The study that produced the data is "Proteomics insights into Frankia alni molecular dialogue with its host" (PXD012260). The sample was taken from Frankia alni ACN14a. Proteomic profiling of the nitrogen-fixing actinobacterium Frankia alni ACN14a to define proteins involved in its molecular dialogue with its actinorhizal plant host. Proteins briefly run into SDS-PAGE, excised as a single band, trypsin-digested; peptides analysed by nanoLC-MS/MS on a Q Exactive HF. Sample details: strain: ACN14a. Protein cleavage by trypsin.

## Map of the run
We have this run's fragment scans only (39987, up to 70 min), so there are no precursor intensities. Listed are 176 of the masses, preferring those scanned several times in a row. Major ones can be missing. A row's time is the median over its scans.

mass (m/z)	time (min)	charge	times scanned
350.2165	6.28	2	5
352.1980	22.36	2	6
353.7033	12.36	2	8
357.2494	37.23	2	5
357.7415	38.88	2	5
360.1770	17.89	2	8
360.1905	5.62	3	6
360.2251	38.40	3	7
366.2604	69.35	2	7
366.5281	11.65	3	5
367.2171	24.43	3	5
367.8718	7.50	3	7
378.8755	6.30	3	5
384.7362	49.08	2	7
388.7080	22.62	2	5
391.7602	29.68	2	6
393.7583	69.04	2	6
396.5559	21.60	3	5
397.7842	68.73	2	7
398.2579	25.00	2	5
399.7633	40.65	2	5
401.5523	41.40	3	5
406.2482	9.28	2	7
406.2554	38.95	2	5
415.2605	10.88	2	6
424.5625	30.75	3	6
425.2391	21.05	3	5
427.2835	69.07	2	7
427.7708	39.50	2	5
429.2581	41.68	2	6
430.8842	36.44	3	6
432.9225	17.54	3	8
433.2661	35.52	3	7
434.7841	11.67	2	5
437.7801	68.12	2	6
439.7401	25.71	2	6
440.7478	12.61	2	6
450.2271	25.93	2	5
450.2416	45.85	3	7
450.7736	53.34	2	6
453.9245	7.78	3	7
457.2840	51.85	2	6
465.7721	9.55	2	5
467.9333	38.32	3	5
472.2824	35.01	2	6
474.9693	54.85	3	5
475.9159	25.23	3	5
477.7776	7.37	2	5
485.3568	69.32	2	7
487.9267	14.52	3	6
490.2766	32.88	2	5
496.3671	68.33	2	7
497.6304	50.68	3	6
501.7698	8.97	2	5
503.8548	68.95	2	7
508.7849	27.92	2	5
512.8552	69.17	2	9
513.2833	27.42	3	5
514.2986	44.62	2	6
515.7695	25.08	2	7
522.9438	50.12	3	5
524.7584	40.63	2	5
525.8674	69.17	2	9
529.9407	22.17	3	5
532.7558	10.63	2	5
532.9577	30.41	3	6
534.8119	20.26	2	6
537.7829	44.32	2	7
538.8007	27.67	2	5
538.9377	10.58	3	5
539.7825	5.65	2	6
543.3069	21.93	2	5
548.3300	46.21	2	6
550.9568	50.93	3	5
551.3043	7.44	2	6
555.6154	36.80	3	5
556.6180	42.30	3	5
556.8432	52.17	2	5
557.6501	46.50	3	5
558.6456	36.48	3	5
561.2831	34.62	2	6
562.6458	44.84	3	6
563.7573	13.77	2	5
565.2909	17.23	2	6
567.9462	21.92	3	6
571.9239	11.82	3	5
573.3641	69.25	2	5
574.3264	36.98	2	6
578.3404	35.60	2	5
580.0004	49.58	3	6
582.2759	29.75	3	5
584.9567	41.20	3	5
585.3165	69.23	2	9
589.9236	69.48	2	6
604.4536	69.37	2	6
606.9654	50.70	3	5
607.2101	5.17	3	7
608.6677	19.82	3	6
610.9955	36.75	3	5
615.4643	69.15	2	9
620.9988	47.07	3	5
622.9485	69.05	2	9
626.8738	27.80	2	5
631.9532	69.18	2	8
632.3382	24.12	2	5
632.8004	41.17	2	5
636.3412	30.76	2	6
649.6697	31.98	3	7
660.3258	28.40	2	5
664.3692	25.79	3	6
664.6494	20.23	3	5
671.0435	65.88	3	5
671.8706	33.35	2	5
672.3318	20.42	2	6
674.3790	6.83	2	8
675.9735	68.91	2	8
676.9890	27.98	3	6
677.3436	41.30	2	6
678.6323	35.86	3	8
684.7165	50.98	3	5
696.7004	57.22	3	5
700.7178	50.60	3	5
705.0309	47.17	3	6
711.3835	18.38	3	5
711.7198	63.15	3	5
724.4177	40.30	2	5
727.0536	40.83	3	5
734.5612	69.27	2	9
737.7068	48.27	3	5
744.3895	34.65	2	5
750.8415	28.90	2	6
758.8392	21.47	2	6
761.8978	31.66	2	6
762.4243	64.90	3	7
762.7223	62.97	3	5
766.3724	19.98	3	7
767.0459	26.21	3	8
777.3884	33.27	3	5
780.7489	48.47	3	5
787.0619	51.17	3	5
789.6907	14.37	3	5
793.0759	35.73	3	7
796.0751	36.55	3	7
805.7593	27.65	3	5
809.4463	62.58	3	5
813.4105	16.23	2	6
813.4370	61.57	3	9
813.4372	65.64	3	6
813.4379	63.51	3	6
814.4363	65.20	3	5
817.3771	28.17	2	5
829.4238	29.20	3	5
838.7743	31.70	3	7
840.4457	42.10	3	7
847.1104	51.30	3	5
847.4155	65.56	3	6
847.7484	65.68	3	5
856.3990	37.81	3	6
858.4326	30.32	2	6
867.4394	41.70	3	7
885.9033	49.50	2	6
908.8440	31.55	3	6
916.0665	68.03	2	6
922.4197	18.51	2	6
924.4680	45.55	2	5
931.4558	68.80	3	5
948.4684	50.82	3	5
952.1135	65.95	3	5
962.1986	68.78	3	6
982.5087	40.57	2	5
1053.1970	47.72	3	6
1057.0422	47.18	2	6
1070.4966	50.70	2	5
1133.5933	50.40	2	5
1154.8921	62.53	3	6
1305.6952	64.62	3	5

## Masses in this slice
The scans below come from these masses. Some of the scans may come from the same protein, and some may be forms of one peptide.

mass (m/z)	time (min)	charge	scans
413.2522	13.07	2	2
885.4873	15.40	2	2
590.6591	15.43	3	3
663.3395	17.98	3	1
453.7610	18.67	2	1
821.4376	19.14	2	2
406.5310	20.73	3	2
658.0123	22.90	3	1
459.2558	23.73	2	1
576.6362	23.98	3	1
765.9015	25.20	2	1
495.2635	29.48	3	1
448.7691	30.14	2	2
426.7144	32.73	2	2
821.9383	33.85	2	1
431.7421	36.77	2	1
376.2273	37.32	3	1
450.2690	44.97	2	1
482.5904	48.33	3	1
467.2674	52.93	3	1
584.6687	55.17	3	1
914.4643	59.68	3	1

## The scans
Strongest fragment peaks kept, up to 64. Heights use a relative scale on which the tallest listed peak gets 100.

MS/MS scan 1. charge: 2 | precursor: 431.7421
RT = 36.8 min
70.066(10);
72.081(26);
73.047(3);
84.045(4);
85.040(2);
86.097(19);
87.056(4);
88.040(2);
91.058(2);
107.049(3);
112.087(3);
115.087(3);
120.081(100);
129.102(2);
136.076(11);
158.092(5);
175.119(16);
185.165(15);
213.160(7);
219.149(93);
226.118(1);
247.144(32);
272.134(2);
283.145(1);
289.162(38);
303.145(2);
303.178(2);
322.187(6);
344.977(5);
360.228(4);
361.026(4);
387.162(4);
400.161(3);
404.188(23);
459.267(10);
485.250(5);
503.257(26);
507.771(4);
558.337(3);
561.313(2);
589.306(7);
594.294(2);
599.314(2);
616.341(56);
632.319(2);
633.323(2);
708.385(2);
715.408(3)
Peak identities: 72.081 -> V immonium; 86.097 -> L/I immonium; 88.040 -> D immonium; 112.087 -> R-NH3 immonium; 120.081 -> F immonium; 158.092 -> y1-NH3; 175.119 -> y1; 185.165 -> internal-VL-CO; 213.160 -> internal-VL; 219.149 -> a2; 247.144 -> b2; 272.134 -> y3-NH3; 289.162 -> y3; 360.228 -> b3; 387.162 -> y4-NH3; 404.188 -> y4; 485.250 -> y5-H2O; 503.257 -> y5; 599.314 -> y6-NH3; 616.341 -> y6; 715.408 -> y7
Top hit: FVLVDGGR, probability 0.99

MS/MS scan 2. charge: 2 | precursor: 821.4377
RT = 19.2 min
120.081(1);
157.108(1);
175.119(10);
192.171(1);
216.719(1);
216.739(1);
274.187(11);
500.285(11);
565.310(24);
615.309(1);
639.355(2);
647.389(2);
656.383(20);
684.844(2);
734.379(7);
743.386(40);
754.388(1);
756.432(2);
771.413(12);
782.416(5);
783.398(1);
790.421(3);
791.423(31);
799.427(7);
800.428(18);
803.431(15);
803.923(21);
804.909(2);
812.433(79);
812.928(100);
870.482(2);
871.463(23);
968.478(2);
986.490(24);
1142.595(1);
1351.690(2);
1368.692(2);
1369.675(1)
Peak identities: 157.108 -> y1-H2O; 175.119 -> y1; 274.187 -> y2; 500.285 -> y4; 639.355 -> y5-NH3; 656.383 -> y5; 684.844 -> b12++; 734.379 -> b13++; 754.388 -> y6-NH3; 756.432 -> b7; 771.413 -> y6; 812.433 -> parent-H2O++; 812.928 -> parent-NH3++; 871.463 -> b8; 968.478 -> b9-H2O; 986.490 -> b9; 1142.595 -> b10; 1368.692 -> b12
Top hit: INATTVRDDRPEVR, probability 0.90

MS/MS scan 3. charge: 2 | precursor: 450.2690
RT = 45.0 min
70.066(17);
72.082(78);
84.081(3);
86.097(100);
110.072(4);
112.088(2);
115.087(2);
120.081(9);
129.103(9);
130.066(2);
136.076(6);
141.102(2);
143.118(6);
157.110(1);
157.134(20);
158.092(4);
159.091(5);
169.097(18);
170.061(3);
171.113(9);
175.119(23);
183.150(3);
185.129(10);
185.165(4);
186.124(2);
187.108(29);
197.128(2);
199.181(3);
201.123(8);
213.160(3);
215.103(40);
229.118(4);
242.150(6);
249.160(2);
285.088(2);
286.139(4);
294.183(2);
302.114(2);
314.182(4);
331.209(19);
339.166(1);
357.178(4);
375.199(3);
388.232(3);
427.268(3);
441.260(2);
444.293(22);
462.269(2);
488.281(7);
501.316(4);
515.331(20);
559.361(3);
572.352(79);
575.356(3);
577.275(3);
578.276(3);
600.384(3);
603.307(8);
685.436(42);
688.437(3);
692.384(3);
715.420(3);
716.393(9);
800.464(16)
Peak identities: 72.082 -> V immonium; 86.097 -> L/I immonium; 112.088 -> R-NH3 immonium; 143.118 -> internal-LG-CO; 157.110 -> y1-H2O; 158.092 -> y1-NH3; 171.113 -> internal-LG; 175.119 -> y1; 187.108 -> a2; 201.123 -> internal-DL-CO; 215.103 -> b2; 229.118 -> internal-DL; 242.150 -> internal-LGA; 286.139 -> internal-DLG; 314.182 -> y3-NH3; 331.209 -> y3; 357.178 -> internal-DLGA; 427.268 -> y4-NH3; 441.260 -> parent-H2O++; 444.293 -> y4; 515.331 -> y5; 572.352 -> y6; 685.436 -> y7; 800.464 -> y8
Top hit: VDLGALGVR, probability 0.99
Probably mixed in: ALLDLAER [z=2] - 185.129 -> b2; 375.199 -> y3; 488.281 -> y4; 603.307 -> y5; 716.393 -> y6

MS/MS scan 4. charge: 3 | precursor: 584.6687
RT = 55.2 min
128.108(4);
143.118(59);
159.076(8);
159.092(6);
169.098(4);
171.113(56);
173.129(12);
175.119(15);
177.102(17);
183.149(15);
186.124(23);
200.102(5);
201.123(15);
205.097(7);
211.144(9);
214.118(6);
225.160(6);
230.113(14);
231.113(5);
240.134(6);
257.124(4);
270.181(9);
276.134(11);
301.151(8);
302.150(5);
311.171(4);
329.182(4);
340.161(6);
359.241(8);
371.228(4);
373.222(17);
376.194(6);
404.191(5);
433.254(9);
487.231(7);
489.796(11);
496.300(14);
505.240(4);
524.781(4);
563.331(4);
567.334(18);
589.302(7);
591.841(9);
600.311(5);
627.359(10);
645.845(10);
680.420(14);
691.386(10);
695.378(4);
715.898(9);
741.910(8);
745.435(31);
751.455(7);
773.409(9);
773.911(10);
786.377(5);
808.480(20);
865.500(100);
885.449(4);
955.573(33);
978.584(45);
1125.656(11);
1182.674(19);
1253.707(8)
Peak identities: 143.118 -> a2; 159.076 -> internal-TG; 171.113 -> b2; 173.129 -> internal-VT-CO; 175.119 -> y1; 177.102 -> internal-GF-CO; 200.102 -> internal-GAA; 201.123 -> internal-VT; 205.097 -> internal-GF; 230.113 -> internal-TGA; 257.124 -> internal-GAAG; 270.181 -> b3; 276.134 -> internal-AGF; 301.151 -> internal-TGAA; 329.182 -> internal-VTGA; 359.241 -> y3; 371.228 -> b4; 433.254 -> y9++; 489.796 -> y10++; 496.300 -> y4; 563.331 -> y11++; 567.334 -> y5; 591.841 -> y12++; 627.359 -> y13++; 680.420 -> y6; 691.386 -> y15++; 741.910 -> y16++; 751.455 -> y7; 808.480 -> y8; 865.500 -> y9; 978.584 -> y10; 1125.656 -> y11; 1182.674 -> y12; 1253.707 -> y13
Top hit: AVVTGAAGFLGGALAHALR, probability 0.99

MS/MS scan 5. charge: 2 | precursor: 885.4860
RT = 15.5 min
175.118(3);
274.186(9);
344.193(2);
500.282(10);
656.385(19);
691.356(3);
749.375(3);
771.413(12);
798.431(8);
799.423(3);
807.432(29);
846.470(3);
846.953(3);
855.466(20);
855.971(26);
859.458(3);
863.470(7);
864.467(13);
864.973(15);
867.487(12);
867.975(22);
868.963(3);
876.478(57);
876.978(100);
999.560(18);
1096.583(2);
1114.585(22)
Relative to scan 2, the neutral mass is about 128.10 Da heavier. Shared peaks include that scan's y1, y2, y4, y5 and y6. Shifted by that mass, divided by the ion's charge: that scan's b8 to 999.560 (b9 here), b9 to 1114.585 (b10 here), b13++ to 798.431 (b14++ here).
Peak identities: 175.118 -> y1; 274.186 -> y2; 500.282 -> y4; 656.385 -> y5; 771.413 -> y6; 798.431 -> b14++; 876.478 -> parent-H2O++; 876.978 -> parent-NH3++; 999.560 -> b9; 1096.583 -> b10-H2O; 1114.585 -> b10
Top hit: KINATTVRDDRPEVR, probability 0.90

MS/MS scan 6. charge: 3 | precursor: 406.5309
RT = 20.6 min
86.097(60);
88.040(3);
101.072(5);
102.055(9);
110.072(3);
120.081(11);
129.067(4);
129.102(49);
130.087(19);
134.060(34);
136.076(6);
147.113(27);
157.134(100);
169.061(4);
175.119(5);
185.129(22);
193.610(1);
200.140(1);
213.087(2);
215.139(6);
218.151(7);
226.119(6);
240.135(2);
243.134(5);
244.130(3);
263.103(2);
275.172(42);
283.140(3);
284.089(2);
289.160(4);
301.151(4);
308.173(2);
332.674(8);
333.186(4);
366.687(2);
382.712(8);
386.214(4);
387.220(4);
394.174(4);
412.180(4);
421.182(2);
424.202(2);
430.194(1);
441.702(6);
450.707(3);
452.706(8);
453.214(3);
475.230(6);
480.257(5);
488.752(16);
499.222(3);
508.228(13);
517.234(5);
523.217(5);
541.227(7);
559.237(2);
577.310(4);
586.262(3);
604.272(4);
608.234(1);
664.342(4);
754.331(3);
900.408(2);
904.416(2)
Peak identities: 86.097 -> L/I immonium; 88.040 -> D immonium; 101.072 -> Q immonium; 102.055 -> E immonium; 157.134 -> a2; 175.119 -> y1; 185.129 -> b2; 452.706 -> y7++; 475.230 -> y4; 508.228 -> y8-H2O++; 517.234 -> y8++; 904.416 -> y7
Top hit: ALEWWGDQGR, probability 0.60 or something else, probability 0.40

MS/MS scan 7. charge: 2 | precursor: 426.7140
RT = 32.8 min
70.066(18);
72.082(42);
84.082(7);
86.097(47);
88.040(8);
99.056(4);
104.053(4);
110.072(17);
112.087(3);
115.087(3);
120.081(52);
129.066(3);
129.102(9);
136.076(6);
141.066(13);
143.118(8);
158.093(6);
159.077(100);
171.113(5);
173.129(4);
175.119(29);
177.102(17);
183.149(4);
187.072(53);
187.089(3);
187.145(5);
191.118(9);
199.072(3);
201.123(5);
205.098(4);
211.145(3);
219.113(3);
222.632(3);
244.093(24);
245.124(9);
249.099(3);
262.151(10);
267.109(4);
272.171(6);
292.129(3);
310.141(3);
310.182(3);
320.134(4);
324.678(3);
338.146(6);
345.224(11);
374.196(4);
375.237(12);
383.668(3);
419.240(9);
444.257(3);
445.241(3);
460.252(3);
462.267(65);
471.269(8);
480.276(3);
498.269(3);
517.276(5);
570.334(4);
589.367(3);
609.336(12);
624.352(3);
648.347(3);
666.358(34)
Peak identities: 86.097 -> L/I immonium; 88.040 -> a1; 112.087 -> R-NH3 immonium; 120.081 -> F immonium; 129.066 -> internal-AG; 158.093 -> y1-NH3; 159.077 -> a2; 173.129 -> internal-SI-CO; 175.119 -> y1; 177.102 -> internal-GF-CO; 187.072 -> b2; 201.123 -> internal-SI; 205.098 -> internal-GF; 222.632 -> y4-H2O++; 244.093 -> b3; 245.124 -> y2-NH3; 262.151 -> y2; 292.129 -> internal-GFS; 324.678 -> y6-H2O++; 375.237 -> y3; 444.257 -> y4-H2O; 445.241 -> y4-NH3; 462.267 -> y4; 609.336 -> y5; 648.347 -> y6-H2O; 666.358 -> y6
Top hit: DAGFSISR, probability 0.99

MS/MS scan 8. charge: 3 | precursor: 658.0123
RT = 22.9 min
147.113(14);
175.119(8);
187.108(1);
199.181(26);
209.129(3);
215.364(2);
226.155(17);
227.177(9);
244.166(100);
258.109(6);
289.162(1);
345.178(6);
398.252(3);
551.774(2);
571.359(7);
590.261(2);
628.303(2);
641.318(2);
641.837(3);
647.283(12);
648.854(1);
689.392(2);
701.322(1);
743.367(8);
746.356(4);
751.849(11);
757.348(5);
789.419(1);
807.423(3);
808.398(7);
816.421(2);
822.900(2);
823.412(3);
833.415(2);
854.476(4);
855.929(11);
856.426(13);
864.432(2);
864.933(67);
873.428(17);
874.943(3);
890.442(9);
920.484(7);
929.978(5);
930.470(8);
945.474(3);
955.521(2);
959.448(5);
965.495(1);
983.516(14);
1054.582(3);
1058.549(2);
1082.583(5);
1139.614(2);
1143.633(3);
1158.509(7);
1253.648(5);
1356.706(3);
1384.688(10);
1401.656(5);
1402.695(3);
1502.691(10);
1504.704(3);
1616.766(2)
Peak identities: 147.113 -> y1; 199.181 -> a2; 226.155 -> y2-H2O; 227.177 -> b2; 244.166 -> y2; 345.178 -> internal-KTD; 571.359 -> b5; 807.423 -> b16++; 822.900 -> y16++; 833.415 -> y8; 854.476 -> b8; 855.929 -> b17-H2O++; 856.426 -> b17-NH3++; 864.432 -> y17-H2O++; 864.933 -> b17++; 873.428 -> y17++; 890.442 -> y9; 929.978 -> y18++; 955.521 -> a9; 965.495 -> b9-H2O; 983.516 -> b9; 1082.583 -> b10; 1139.614 -> b11; 1253.648 -> b13; 1384.688 -> b14; 1401.656 -> y14
Top hit: LLTSRPGEEVGGGMKTDPK, probability 0.99

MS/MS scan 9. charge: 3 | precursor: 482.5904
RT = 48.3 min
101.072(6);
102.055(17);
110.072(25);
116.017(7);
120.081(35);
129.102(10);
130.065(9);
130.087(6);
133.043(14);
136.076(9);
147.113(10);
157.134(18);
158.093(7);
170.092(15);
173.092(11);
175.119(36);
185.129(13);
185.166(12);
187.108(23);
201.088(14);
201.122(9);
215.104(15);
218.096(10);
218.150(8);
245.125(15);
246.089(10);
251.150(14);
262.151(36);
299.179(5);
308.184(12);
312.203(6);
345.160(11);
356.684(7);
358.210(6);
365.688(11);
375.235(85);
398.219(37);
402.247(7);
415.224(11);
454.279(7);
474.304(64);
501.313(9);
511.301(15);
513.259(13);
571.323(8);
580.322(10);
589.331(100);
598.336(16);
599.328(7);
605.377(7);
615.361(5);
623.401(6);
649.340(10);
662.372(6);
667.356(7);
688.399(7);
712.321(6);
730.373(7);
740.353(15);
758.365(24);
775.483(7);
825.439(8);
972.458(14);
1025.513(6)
Peak identities: 110.072 -> H immonium; 120.081 -> F immonium; 133.043 -> C(cam) immonium; 158.093 -> y1-NH3; 175.119 -> y1; 187.108 -> internal-VD-CO; 201.122 -> internal-LS; 215.104 -> internal-VD; 245.125 -> y2-NH3; 251.150 -> internal-LH; 262.151 -> y2; 358.210 -> y3-NH3; 375.235 -> y3; 398.219 -> b3; 474.304 -> y4; 511.301 -> b4; 571.323 -> y5-H2O; 580.322 -> b5-H2O; 589.331 -> y5; 598.336 -> b5; 688.399 -> y6; 730.373 -> a6; 740.353 -> b6-H2O; 758.365 -> b6; 972.458 -> b8
Top hit: FLHLSC(+57.02)VDVLSR, probability 0.99

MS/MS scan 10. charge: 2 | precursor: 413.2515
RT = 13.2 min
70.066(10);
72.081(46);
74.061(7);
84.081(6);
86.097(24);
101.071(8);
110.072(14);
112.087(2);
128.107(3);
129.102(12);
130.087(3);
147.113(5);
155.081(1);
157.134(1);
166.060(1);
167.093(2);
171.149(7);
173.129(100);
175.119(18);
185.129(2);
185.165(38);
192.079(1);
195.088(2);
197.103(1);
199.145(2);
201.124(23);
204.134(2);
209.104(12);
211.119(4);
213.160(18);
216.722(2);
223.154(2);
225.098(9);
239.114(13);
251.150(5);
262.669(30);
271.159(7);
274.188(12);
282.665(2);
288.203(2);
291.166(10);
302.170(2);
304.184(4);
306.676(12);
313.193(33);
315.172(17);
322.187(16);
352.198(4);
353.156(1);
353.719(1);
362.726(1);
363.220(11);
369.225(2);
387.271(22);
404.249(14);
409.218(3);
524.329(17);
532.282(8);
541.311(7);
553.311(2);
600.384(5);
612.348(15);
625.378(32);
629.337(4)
Peak identities: 72.081 -> V immonium; 74.061 -> a1; 86.097 -> L/I immonium; 110.072 -> H immonium; 112.087 -> R-NH3 immonium; 173.129 -> a2; 175.119 -> y1; 185.165 -> internal-LV-CO; 201.124 -> b2; 211.119 -> internal-TH-CO; 213.160 -> internal-LV; 223.154 -> internal-HL-CO; 239.114 -> internal-TH; 251.150 -> internal-HL; 262.669 -> y4++; 274.188 -> y2; 302.170 -> b3; 304.184 -> y5-H2O++; 313.193 -> y5++; 352.198 -> internal-THL; 353.719 -> y6-H2O++; 362.726 -> y6++; 387.271 -> y3; 404.249 -> parent-H2O++; 524.329 -> y4; 625.378 -> y5
Top hit: TVTHLVR, probability 0.99

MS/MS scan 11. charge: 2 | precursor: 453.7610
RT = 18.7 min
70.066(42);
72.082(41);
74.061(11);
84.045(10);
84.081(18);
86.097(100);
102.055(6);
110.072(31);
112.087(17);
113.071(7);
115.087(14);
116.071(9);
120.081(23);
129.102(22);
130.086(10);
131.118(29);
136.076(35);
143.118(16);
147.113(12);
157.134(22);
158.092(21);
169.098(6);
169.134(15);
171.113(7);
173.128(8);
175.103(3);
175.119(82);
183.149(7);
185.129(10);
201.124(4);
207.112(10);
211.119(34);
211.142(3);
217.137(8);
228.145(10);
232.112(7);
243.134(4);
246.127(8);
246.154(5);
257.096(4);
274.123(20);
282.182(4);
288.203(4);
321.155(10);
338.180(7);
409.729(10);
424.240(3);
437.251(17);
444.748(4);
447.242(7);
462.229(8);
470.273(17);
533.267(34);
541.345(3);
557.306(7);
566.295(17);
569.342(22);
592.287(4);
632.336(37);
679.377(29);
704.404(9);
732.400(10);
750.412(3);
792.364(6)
Peak identities: 72.082 -> V immonium; 84.045 -> E-H2O immonium; 86.097 -> L/I immonium; 102.055 -> E immonium; 112.087 -> R-NH3 immonium; 136.076 -> Y immonium; 158.092 -> y1-NH3; 175.119 -> y1; 211.119 -> b2-NH3; 228.145 -> b2; 243.134 -> internal-LE; 321.155 -> y2-NH3; 338.180 -> y2; 409.729 -> y6-NH3++; 437.251 -> y3; 470.273 -> b4; 541.345 -> a5; 566.295 -> y4; 569.342 -> b5; 679.377 -> y5; 732.400 -> b6
Top hit: ARLEVYR, probability 0.98

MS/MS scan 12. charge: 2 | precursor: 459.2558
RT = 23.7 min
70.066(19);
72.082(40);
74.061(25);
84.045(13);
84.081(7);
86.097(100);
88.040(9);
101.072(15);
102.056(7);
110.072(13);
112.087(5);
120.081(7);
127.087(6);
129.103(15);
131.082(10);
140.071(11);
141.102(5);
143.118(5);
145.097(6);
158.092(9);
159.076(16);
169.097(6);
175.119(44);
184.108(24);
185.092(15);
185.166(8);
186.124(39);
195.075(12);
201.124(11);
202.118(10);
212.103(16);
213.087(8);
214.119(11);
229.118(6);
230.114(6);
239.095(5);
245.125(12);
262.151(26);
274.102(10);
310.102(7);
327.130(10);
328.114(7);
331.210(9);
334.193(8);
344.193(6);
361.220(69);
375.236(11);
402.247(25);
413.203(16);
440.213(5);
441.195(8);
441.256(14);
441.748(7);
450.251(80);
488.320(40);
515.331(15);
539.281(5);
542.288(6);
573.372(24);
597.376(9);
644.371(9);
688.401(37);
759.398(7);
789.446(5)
Peak identities: 72.082 -> V immonium; 74.061 -> T immonium; 84.045 -> Q-NH3 immonium; 86.097 -> L/I immonium; 88.040 -> D immonium; 101.072 -> a1; 112.087 -> R-NH3 immonium; 158.092 -> y1-NH3; 175.119 -> y1; 201.124 -> internal-DL-CO; 202.118 -> a2; 212.103 -> b2-H2O; 213.087 -> b2-NH3; 229.118 -> internal-DL; 230.114 -> b2; 245.125 -> y2-NH3; 262.151 -> y2; 327.130 -> b3-H2O; 328.114 -> b3-NH3; 344.193 -> y3-NH3; 361.220 -> y3; 440.213 -> b4-H2O; 441.195 -> b4-NH3; 450.251 -> parent-H2O++; 539.281 -> b5-H2O; 573.372 -> y5; 688.401 -> y6; 789.446 -> y7
Top hit: QTDLVVSR, probability 0.99
Probably mixed in: TGDELAGVR [z=2] - 159.076 -> b2; 274.102 -> b3; 331.210 -> y3; 402.247 -> y4; 515.331 -> y5; 644.371 -> y6; 759.398 -> y7

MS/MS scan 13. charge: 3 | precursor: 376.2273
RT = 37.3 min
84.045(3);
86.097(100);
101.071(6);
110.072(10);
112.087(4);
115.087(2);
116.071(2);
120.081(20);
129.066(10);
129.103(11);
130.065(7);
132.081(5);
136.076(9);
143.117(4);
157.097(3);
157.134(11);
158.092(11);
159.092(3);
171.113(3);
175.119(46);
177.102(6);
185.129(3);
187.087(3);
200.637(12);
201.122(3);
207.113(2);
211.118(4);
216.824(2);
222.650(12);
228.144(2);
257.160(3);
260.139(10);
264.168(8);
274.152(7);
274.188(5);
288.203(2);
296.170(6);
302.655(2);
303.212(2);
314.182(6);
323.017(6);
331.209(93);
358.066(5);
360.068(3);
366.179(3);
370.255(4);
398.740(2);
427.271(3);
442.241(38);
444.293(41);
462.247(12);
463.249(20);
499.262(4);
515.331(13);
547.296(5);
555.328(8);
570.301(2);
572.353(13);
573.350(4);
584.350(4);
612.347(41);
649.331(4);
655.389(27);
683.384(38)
Against scan 3, this peptide measures about 227.14 Da heavier. Shared peaks include scan 3's y1, y3, y4, y5 and y6. Moved by the same mass: scan 3's b2 to 442.241 (b4 here).
Peak identities: 86.097 -> L/I immonium; 101.071 -> internal-GA-CO; 112.087 -> R-NH3 immonium; 129.066 -> internal-GA; 129.103 -> internal-GV-CO; 143.117 -> internal-LG-CO; 157.097 -> internal-GV; 157.134 -> internal-AL-CO; 158.092 -> y1-NH3; 171.113 -> internal-LG; 175.119 -> y1; 185.129 -> internal-AL; 211.118 -> b2-NH3; 222.650 -> y4++; 228.144 -> b2; 257.160 -> y2-NH3; 274.188 -> y2; 314.182 -> y3-NH3; 331.209 -> y3; 398.740 -> b8++; 427.271 -> y4-NH3; 442.241 -> b4; 444.293 -> y4; 515.331 -> y5; 555.328 -> b5; 572.353 -> y6; 584.350 -> a6; 612.347 -> b6; 655.389 -> a7; 683.384 -> b7
Top hit: ARVDLGALGVR, probability 0.99

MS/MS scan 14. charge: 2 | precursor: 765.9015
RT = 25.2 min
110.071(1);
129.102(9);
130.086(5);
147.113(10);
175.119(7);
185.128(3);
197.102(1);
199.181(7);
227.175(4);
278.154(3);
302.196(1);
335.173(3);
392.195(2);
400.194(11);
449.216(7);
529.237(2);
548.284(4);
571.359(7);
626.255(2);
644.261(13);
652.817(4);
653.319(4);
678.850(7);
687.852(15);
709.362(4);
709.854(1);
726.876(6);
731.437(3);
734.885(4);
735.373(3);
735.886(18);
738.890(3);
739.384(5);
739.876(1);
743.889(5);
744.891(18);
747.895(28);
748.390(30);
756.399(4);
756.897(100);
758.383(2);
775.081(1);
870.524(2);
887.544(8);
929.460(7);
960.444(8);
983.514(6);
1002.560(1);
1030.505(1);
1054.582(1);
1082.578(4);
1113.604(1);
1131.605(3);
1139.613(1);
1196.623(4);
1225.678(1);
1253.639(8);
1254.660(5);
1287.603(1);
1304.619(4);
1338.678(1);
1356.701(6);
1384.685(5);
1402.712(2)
Against scan 8, the neutral mass is about 441.23 Da lighter. Recurring here: scan 8's b2, b5, b9, b10, b11, b13, b14 and y1. Moved by the same mass, divided by the ion's charge: scan 8's y8 to 392.195 (y4 here), y9 to 449.216 (y5 here), y14 to 960.444 (y10 here), y17++ to 652.817 (y13++ here), y18++ to 709.362 (y14++ here).
Peak identities: 129.102 -> y1-H2O; 130.086 -> y1-NH3; 147.113 -> y1; 199.181 -> a2; 227.175 -> b2; 278.154 -> y2; 335.173 -> y3; 392.195 -> y4; 449.216 -> y5; 548.284 -> y6; 571.359 -> b5; 652.817 -> y13++; 653.319 -> y13++ isotope; 709.362 -> y14++; 756.897 -> parent-H2O++; 960.444 -> y10; 983.514 -> b9; 1054.582 -> a10; 1082.578 -> b10; 1139.613 -> b11; 1196.623 -> b12; 1253.639 -> b13; 1287.603 -> y13-NH3; 1304.619 -> y13; 1384.685 -> b14
Top hit: LLTSRPGEEVGGGMK, probability 0.99

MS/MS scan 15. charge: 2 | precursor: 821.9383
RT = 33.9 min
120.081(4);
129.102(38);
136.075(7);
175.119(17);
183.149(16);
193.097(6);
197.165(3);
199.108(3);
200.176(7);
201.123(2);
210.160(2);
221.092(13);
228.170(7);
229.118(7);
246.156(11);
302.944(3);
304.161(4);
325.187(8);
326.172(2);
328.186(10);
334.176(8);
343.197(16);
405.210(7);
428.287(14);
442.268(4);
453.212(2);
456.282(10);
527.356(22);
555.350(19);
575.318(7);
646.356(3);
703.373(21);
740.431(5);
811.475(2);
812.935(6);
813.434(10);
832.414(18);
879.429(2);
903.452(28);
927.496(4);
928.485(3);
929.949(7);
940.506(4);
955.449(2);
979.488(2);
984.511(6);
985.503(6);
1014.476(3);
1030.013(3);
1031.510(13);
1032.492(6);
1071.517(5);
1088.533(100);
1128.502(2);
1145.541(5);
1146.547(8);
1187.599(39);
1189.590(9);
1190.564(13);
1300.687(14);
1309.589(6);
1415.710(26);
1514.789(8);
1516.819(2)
Peak identities: 175.119 -> y1; 200.176 -> a2; 201.123 -> internal-DL-CO; 210.160 -> b2-H2O; 228.170 -> b2; 229.118 -> internal-DL; 304.161 -> y2; 325.187 -> b3-H2O; 326.172 -> b3-NH3; 328.186 -> internal-VDL; 343.197 -> b3; 405.210 -> y3; 428.287 -> a4; 456.282 -> b4; 527.356 -> a5; 555.350 -> b5; 575.318 -> y5; 646.356 -> y6; 703.373 -> y7; 740.431 -> b7; 811.475 -> b8; 812.935 -> parent-H2O++; 813.434 -> parent-NH3++; 832.414 -> y8; 903.452 -> y9; 940.506 -> b9; 1014.476 -> y10-NH3; 1031.510 -> y10; 1071.517 -> y11-NH3; 1088.533 -> y11; 1187.599 -> y12; 1300.687 -> y13; 1415.710 -> y14; 1514.789 -> y15
Top hit: KVDLVGQAEGAGITER, probability 0.99

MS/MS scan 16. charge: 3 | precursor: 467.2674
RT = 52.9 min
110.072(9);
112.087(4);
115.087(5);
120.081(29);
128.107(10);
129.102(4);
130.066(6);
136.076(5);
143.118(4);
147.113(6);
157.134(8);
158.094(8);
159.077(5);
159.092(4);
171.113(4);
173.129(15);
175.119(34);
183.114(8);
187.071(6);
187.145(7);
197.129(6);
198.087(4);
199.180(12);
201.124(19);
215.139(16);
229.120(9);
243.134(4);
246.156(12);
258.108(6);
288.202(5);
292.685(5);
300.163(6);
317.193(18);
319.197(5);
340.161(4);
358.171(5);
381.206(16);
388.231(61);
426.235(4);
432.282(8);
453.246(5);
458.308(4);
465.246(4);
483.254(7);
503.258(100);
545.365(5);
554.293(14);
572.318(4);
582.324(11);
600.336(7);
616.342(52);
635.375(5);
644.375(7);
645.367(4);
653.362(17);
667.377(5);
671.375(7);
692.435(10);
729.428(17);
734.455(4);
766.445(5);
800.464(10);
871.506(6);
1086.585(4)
Peak identities: 112.087 -> R-NH3 immonium; 143.118 -> internal-LG-CO; 158.094 -> y1-NH3; 159.077 -> internal-GT; 171.113 -> internal-LG; 173.129 -> a2; 175.119 -> y1; 183.114 -> b2-H2O; 187.071 -> internal-DA; 187.145 -> internal-TL-CO; 197.129 -> internal-TL-H2O; 201.124 -> b2; 215.139 -> internal-TL; 229.120 -> internal-LD; 246.156 -> y2; 258.108 -> internal-DAA; 317.193 -> y3; 388.231 -> y4; 503.258 -> y5; 582.324 -> b7-H2O; 600.336 -> b7; 616.342 -> y6; 653.362 -> b8-H2O; 671.375 -> b8; 729.428 -> y7; 766.445 -> b9-H2O; 800.464 -> y8; 871.506 -> y9; 1086.585 -> y12
Top hit: VTLGGTAALLDAAAR, probability 0.99

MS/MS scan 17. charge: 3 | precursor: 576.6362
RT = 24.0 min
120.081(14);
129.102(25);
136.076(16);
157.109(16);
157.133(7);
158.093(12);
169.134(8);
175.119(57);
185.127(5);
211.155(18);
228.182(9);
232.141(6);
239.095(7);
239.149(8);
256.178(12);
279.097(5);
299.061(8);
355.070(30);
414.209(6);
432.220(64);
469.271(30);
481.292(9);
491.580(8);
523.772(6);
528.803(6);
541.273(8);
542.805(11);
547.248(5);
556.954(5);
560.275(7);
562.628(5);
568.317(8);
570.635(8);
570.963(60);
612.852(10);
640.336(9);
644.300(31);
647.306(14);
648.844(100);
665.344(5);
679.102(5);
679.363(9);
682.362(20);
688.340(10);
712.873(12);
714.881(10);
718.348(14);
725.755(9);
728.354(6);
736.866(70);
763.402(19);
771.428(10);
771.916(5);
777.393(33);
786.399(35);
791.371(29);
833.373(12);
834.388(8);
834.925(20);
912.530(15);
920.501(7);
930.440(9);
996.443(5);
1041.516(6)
Peak identities: 120.081 -> b2-NH3++; 157.109 -> y1-H2O; 158.093 -> y1-NH3; 175.119 -> y1; 228.182 -> a2; 232.141 -> b5-H2O++; 239.149 -> b2-NH3; 256.178 -> b2; 414.209 -> y3-H2O; 432.220 -> y3; 469.271 -> b9++; 481.292 -> b5; 491.580 -> y13+++; 523.772 -> y8++; 542.805 -> b10++; 547.248 -> y4; 568.317 -> b6; 570.635 -> parent-H2O+++; 570.963 -> parent-NH3+++; 640.336 -> b12-NH3++; 644.300 -> y5; 648.844 -> b12++; 682.362 -> b7; 688.340 -> y12++; 712.873 -> b13++; 728.354 -> y13-NH3++; 736.866 -> y13++; 777.393 -> b14++; 786.399 -> y14++; 791.371 -> y6; 920.501 -> b9-NH3; 930.440 -> y7-NH3
Top hit: RVPGASNVRFPDQER, probability 0.99
Probably mixed in: GVYDASGGVDGR [z=2] - 560.275 -> y6; 647.306 -> y7; 718.348 -> y8; 833.373 -> y9; 996.443 -> y10

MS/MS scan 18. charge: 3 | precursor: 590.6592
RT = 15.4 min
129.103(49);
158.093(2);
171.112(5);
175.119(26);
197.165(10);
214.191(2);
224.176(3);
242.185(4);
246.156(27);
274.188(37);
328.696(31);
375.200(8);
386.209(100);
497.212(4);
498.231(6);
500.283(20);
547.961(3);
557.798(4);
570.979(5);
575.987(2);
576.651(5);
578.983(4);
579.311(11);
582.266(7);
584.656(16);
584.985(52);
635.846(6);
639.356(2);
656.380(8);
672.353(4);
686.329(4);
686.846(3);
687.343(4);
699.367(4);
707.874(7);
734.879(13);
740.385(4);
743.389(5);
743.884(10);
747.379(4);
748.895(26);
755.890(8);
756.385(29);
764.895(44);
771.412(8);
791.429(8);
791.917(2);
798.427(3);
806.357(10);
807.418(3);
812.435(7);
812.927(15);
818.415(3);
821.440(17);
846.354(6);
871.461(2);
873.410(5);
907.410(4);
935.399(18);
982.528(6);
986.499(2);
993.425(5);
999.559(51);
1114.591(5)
The same neutral mass as scan 5, at another charge and at about the same time. Recurring here: that scan's b9, b10, b14++, y1, y2, y4, y5 and y6.
Peak identities: 158.093 -> y1-NH3; 175.119 -> y1; 214.191 -> a2; 224.176 -> b2-H2O; 242.185 -> b2; 274.188 -> y2; 328.696 -> y5++; 386.209 -> y6++; 498.231 -> internal-DRPE; 500.283 -> y4; 547.961 -> y14+++; 557.798 -> b10++; 584.656 -> parent-H2O+++; 584.985 -> parent-NH3+++; 635.846 -> b11++; 639.356 -> y5-NH3; 656.380 -> y5; 672.353 -> y11++; 699.367 -> y12-NH3++; 707.874 -> y12++; 740.385 -> b13-NH3++; 748.895 -> b13++; 755.890 -> y13-H2O++; 756.385 -> y13-NH3++; 764.895 -> y13++; 771.412 -> y6; 798.427 -> b14++; 812.435 -> y14-H2O++; 812.927 -> y14-NH3++; 821.440 -> y14++; 982.528 -> b9-NH3; 999.559 -> b9; 1114.591 -> b10
Top hit: KINATTVRDDRPEVR, probability 0.99

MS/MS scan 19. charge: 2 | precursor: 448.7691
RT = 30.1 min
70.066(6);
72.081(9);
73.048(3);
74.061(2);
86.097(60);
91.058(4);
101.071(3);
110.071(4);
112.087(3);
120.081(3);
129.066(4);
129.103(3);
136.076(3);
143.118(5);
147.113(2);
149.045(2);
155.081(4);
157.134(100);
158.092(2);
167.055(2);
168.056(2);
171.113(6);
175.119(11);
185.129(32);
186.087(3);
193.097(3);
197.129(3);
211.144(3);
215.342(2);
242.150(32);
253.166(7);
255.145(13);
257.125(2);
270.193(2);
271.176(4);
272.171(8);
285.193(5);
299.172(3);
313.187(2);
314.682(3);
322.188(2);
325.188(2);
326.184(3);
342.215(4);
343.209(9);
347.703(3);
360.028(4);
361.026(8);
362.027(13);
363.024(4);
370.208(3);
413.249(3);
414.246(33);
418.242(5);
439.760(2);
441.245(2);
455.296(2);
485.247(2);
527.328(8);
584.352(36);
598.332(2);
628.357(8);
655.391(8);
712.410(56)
Peak identities: 70.066 -> P immonium; 86.097 -> L/I immonium; 101.071 -> internal-GA-CO; 112.087 -> R-NH3 immonium; 129.066 -> internal-GA; 143.118 -> internal-LG-CO; 157.134 -> a2; 158.092 -> y1-NH3; 171.113 -> internal-LG; 175.119 -> y1; 185.129 -> b2; 186.087 -> internal-GAG; 242.150 -> b3; 255.145 -> y2-NH3; 272.171 -> y2; 285.193 -> a4; 299.172 -> internal-LGAG; 313.187 -> b4; 326.184 -> y3-NH3; 342.215 -> a5; 343.209 -> y3; 370.208 -> b5; 413.249 -> y9++; 414.246 -> y4; 439.760 -> parent-H2O++; 527.328 -> y5; 584.352 -> y6; 655.391 -> y7; 712.410 -> y8
Top hit: ALGAGLAAPR, probability 0.99

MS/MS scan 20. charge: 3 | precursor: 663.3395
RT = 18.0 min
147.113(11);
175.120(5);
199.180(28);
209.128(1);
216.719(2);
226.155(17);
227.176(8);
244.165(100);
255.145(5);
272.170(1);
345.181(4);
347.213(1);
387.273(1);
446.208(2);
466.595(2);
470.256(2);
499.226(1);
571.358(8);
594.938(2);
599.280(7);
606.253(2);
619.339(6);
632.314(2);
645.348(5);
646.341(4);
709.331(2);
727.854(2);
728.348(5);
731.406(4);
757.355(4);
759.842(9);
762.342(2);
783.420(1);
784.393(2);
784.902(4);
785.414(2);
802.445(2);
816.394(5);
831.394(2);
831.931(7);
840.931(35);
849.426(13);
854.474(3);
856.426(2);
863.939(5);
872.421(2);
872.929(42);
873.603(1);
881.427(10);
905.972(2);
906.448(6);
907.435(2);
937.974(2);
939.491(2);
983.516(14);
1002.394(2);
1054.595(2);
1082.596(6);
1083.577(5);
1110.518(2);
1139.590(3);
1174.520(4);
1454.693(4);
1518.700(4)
Relative to scan 8, the neutral mass is about 15.98 Da heavier. Recurring here: scan 8's b2, b5, b8, b9, b10, b11, y1 and y2. Shifted by that mass, divided by the ion's charge: that scan's b17++ to 872.929, y17++ to 881.427, y18++ to 937.974.
Peak identities: 147.113 -> y1; 199.180 -> a2; 226.155 -> y2-H2O; 227.176 -> b2; 244.165 -> y2; 571.358 -> b5; 709.331 -> y14++; 785.414 -> y8-CH4SO; 831.394 -> y8-H2O; 849.426 -> y8; 854.474 -> b8; 863.939 -> b17-H2O++; 872.421 -> y17-H2O++; 872.929 -> b17++; 881.427 -> y17++; 905.972 -> y18-CH4SO++; 906.448 -> y9; 937.974 -> y18++; 983.516 -> b9; 1054.595 -> a10; 1082.596 -> b10; 1139.590 -> b11
Top hit: LLTSRPGEEVGGGM(+15.99)KTDPK, probability 0.99

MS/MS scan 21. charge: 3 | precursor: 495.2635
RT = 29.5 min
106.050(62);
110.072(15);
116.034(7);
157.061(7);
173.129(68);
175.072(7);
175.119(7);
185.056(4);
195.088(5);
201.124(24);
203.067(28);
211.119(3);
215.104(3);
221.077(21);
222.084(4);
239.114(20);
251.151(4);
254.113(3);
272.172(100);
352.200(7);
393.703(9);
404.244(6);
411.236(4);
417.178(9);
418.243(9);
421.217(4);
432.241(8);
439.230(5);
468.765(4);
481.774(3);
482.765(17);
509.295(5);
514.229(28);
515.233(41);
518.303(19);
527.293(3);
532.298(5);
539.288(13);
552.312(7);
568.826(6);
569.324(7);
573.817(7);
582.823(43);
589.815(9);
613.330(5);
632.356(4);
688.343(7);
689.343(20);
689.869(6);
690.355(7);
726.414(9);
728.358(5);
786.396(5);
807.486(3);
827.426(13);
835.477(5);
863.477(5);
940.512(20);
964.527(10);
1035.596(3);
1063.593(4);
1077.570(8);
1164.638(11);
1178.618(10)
Peak identities: 106.050 -> y1; 110.072 -> H immonium; 173.129 -> a2; 201.124 -> b2; 203.067 -> y2-H2O; 211.119 -> internal-TH-CO; 215.104 -> internal-VD; 221.077 -> y2; 239.114 -> internal-TH; 251.151 -> internal-HL; 352.200 -> internal-THL; 404.244 -> b7++; 411.236 -> a4; 421.217 -> b4-H2O; 439.230 -> b4; 509.295 -> b9-H2O++; 518.303 -> b9++; 552.312 -> b5; 573.817 -> b10-H2O++; 582.823 -> b10++; 632.356 -> b11++; 689.869 -> b12++; 807.486 -> b7; 1035.596 -> b9; 1164.638 -> b10
Top hit: TVTHLVRVEEVDS, probability 0.99

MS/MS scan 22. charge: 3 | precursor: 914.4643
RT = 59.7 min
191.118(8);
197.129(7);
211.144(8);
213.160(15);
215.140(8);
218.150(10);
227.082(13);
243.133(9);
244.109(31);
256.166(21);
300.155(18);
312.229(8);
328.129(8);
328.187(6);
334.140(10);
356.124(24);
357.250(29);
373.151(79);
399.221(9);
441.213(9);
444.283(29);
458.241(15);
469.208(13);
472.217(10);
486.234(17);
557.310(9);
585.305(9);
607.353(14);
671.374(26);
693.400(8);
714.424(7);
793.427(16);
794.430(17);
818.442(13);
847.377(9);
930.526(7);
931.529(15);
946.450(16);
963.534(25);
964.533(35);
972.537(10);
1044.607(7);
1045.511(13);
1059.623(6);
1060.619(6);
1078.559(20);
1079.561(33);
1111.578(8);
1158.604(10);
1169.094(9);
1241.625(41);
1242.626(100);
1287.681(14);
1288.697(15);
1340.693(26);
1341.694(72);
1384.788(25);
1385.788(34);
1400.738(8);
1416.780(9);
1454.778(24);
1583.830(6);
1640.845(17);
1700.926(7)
Peak identities: 218.150 -> y2; 256.166 -> b3; 671.374 -> y6; 818.442 -> y7; 931.529 -> y8; 1059.623 -> y9; 1060.619 -> y9 isotope; 1384.788 -> y12; 1385.788 -> y12 isotope
Top hit: IAAFDYDGSVSDIPLDKIFPQLDAK with an M+3 precursor, probability 0.85 or something else, probability 0.15

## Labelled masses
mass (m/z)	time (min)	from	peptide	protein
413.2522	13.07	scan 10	TVTHLVR	rpmD
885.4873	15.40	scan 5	KINATTVRDDRPEVR	rpmD
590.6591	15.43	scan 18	KINATTVRDDRPEVR	rpmD
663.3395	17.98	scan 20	LLTSRPGEEVGGGM(+15.99)KTDPK	Uncharacterized protein (Q0RBQ1)
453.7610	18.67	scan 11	ARLEVYR	Uncharacterized protein (Q0RBQ1)
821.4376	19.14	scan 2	INATTVRDDRPEVR	rpmD
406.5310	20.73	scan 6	ALEWWGDQGR (uncertain)	Uncharacterized protein (Q0RBQ1), if the peptide is right
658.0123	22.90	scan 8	LLTSRPGEEVGGGMKTDPK	Uncharacterized protein (Q0RBQ1)
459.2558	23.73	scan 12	QTDLVVSR	Uncharacterized protein (Q0RBQ1)
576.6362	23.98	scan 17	RVPGASNVRFPDQER	Uncharacterized protein (Q0RBQ1)
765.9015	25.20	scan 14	LLTSRPGEEVGGGMK	Uncharacterized protein (Q0RBQ1)
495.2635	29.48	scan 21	TVTHLVRVEEVDS	rpmD
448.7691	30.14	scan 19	ALGAGLAAPR	NAD-dependent epimerase/dehydratase domain-containing protein (Q0RBB1)
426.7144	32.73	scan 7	DAGFSISR	NAD-dependent epimerase/dehydratase domain-containing protein (Q0RBB1)
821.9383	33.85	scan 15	KVDLVGQAEGAGITER	Uncharacterized protein (Q0RBQ1)
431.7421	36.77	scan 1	FVLVDGGR	NAD-dependent epimerase/dehydratase domain-containing protein (Q0RBB1)
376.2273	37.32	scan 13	ARVDLGALGVR	NAD-dependent epimerase/dehydratase domain-containing protein (Q0RBB1)
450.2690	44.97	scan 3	VDLGALGVR	NAD-dependent epimerase/dehydratase domain-containing protein (Q0RBB1)
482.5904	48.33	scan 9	FLHLSC(+57.02)VDVLSR	NAD-dependent epimerase/dehydratase domain-containing protein (Q0RBB1)
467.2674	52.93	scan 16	VTLGGTAALLDAAAR	NAD-dependent epimerase/dehydratase domain-containing protein (Q0RBB1)
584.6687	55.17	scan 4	AVVTGAAGFLGGALAHALR	NAD-dependent epimerase/dehydratase domain-containing protein (Q0RBB1)
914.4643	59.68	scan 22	IAAFDYDGSVSDIPLDKIFPQLDAK with an M+3 precursor	Uncharacterized protein (Q0RBQ1)

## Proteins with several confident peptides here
- Scans 1, 3, 4, 7, 9, 13, 16 and 19: 8 peptides of NAD-dependent epimerase/dehydratase domain-containing protein (FRAAL6652, Q0RBB1). These scans cover residues 4-22, 96-110, 116-127, 209-216, 292-301, 378-388 and 393-400 of its 439 residues.
- Scans 2, 5, 10, 18 and 21: 4 peptides of Large ribosomal subunit protein uL30 (rpmD, Q0RRQ3). These scans cover residues 30-44 and 49-61 of its 61 residues.
- Scans 8, 11, 12, 14, 15, 17, 20 and 22: 7 peptides of Uncharacterized protein (FRAAL6510, Q0RBQ1). These scans cover residues 85-109, 121-136, 180-194, 246-252 and 316-342 of its 455 residues. Scan 6 may belong here too.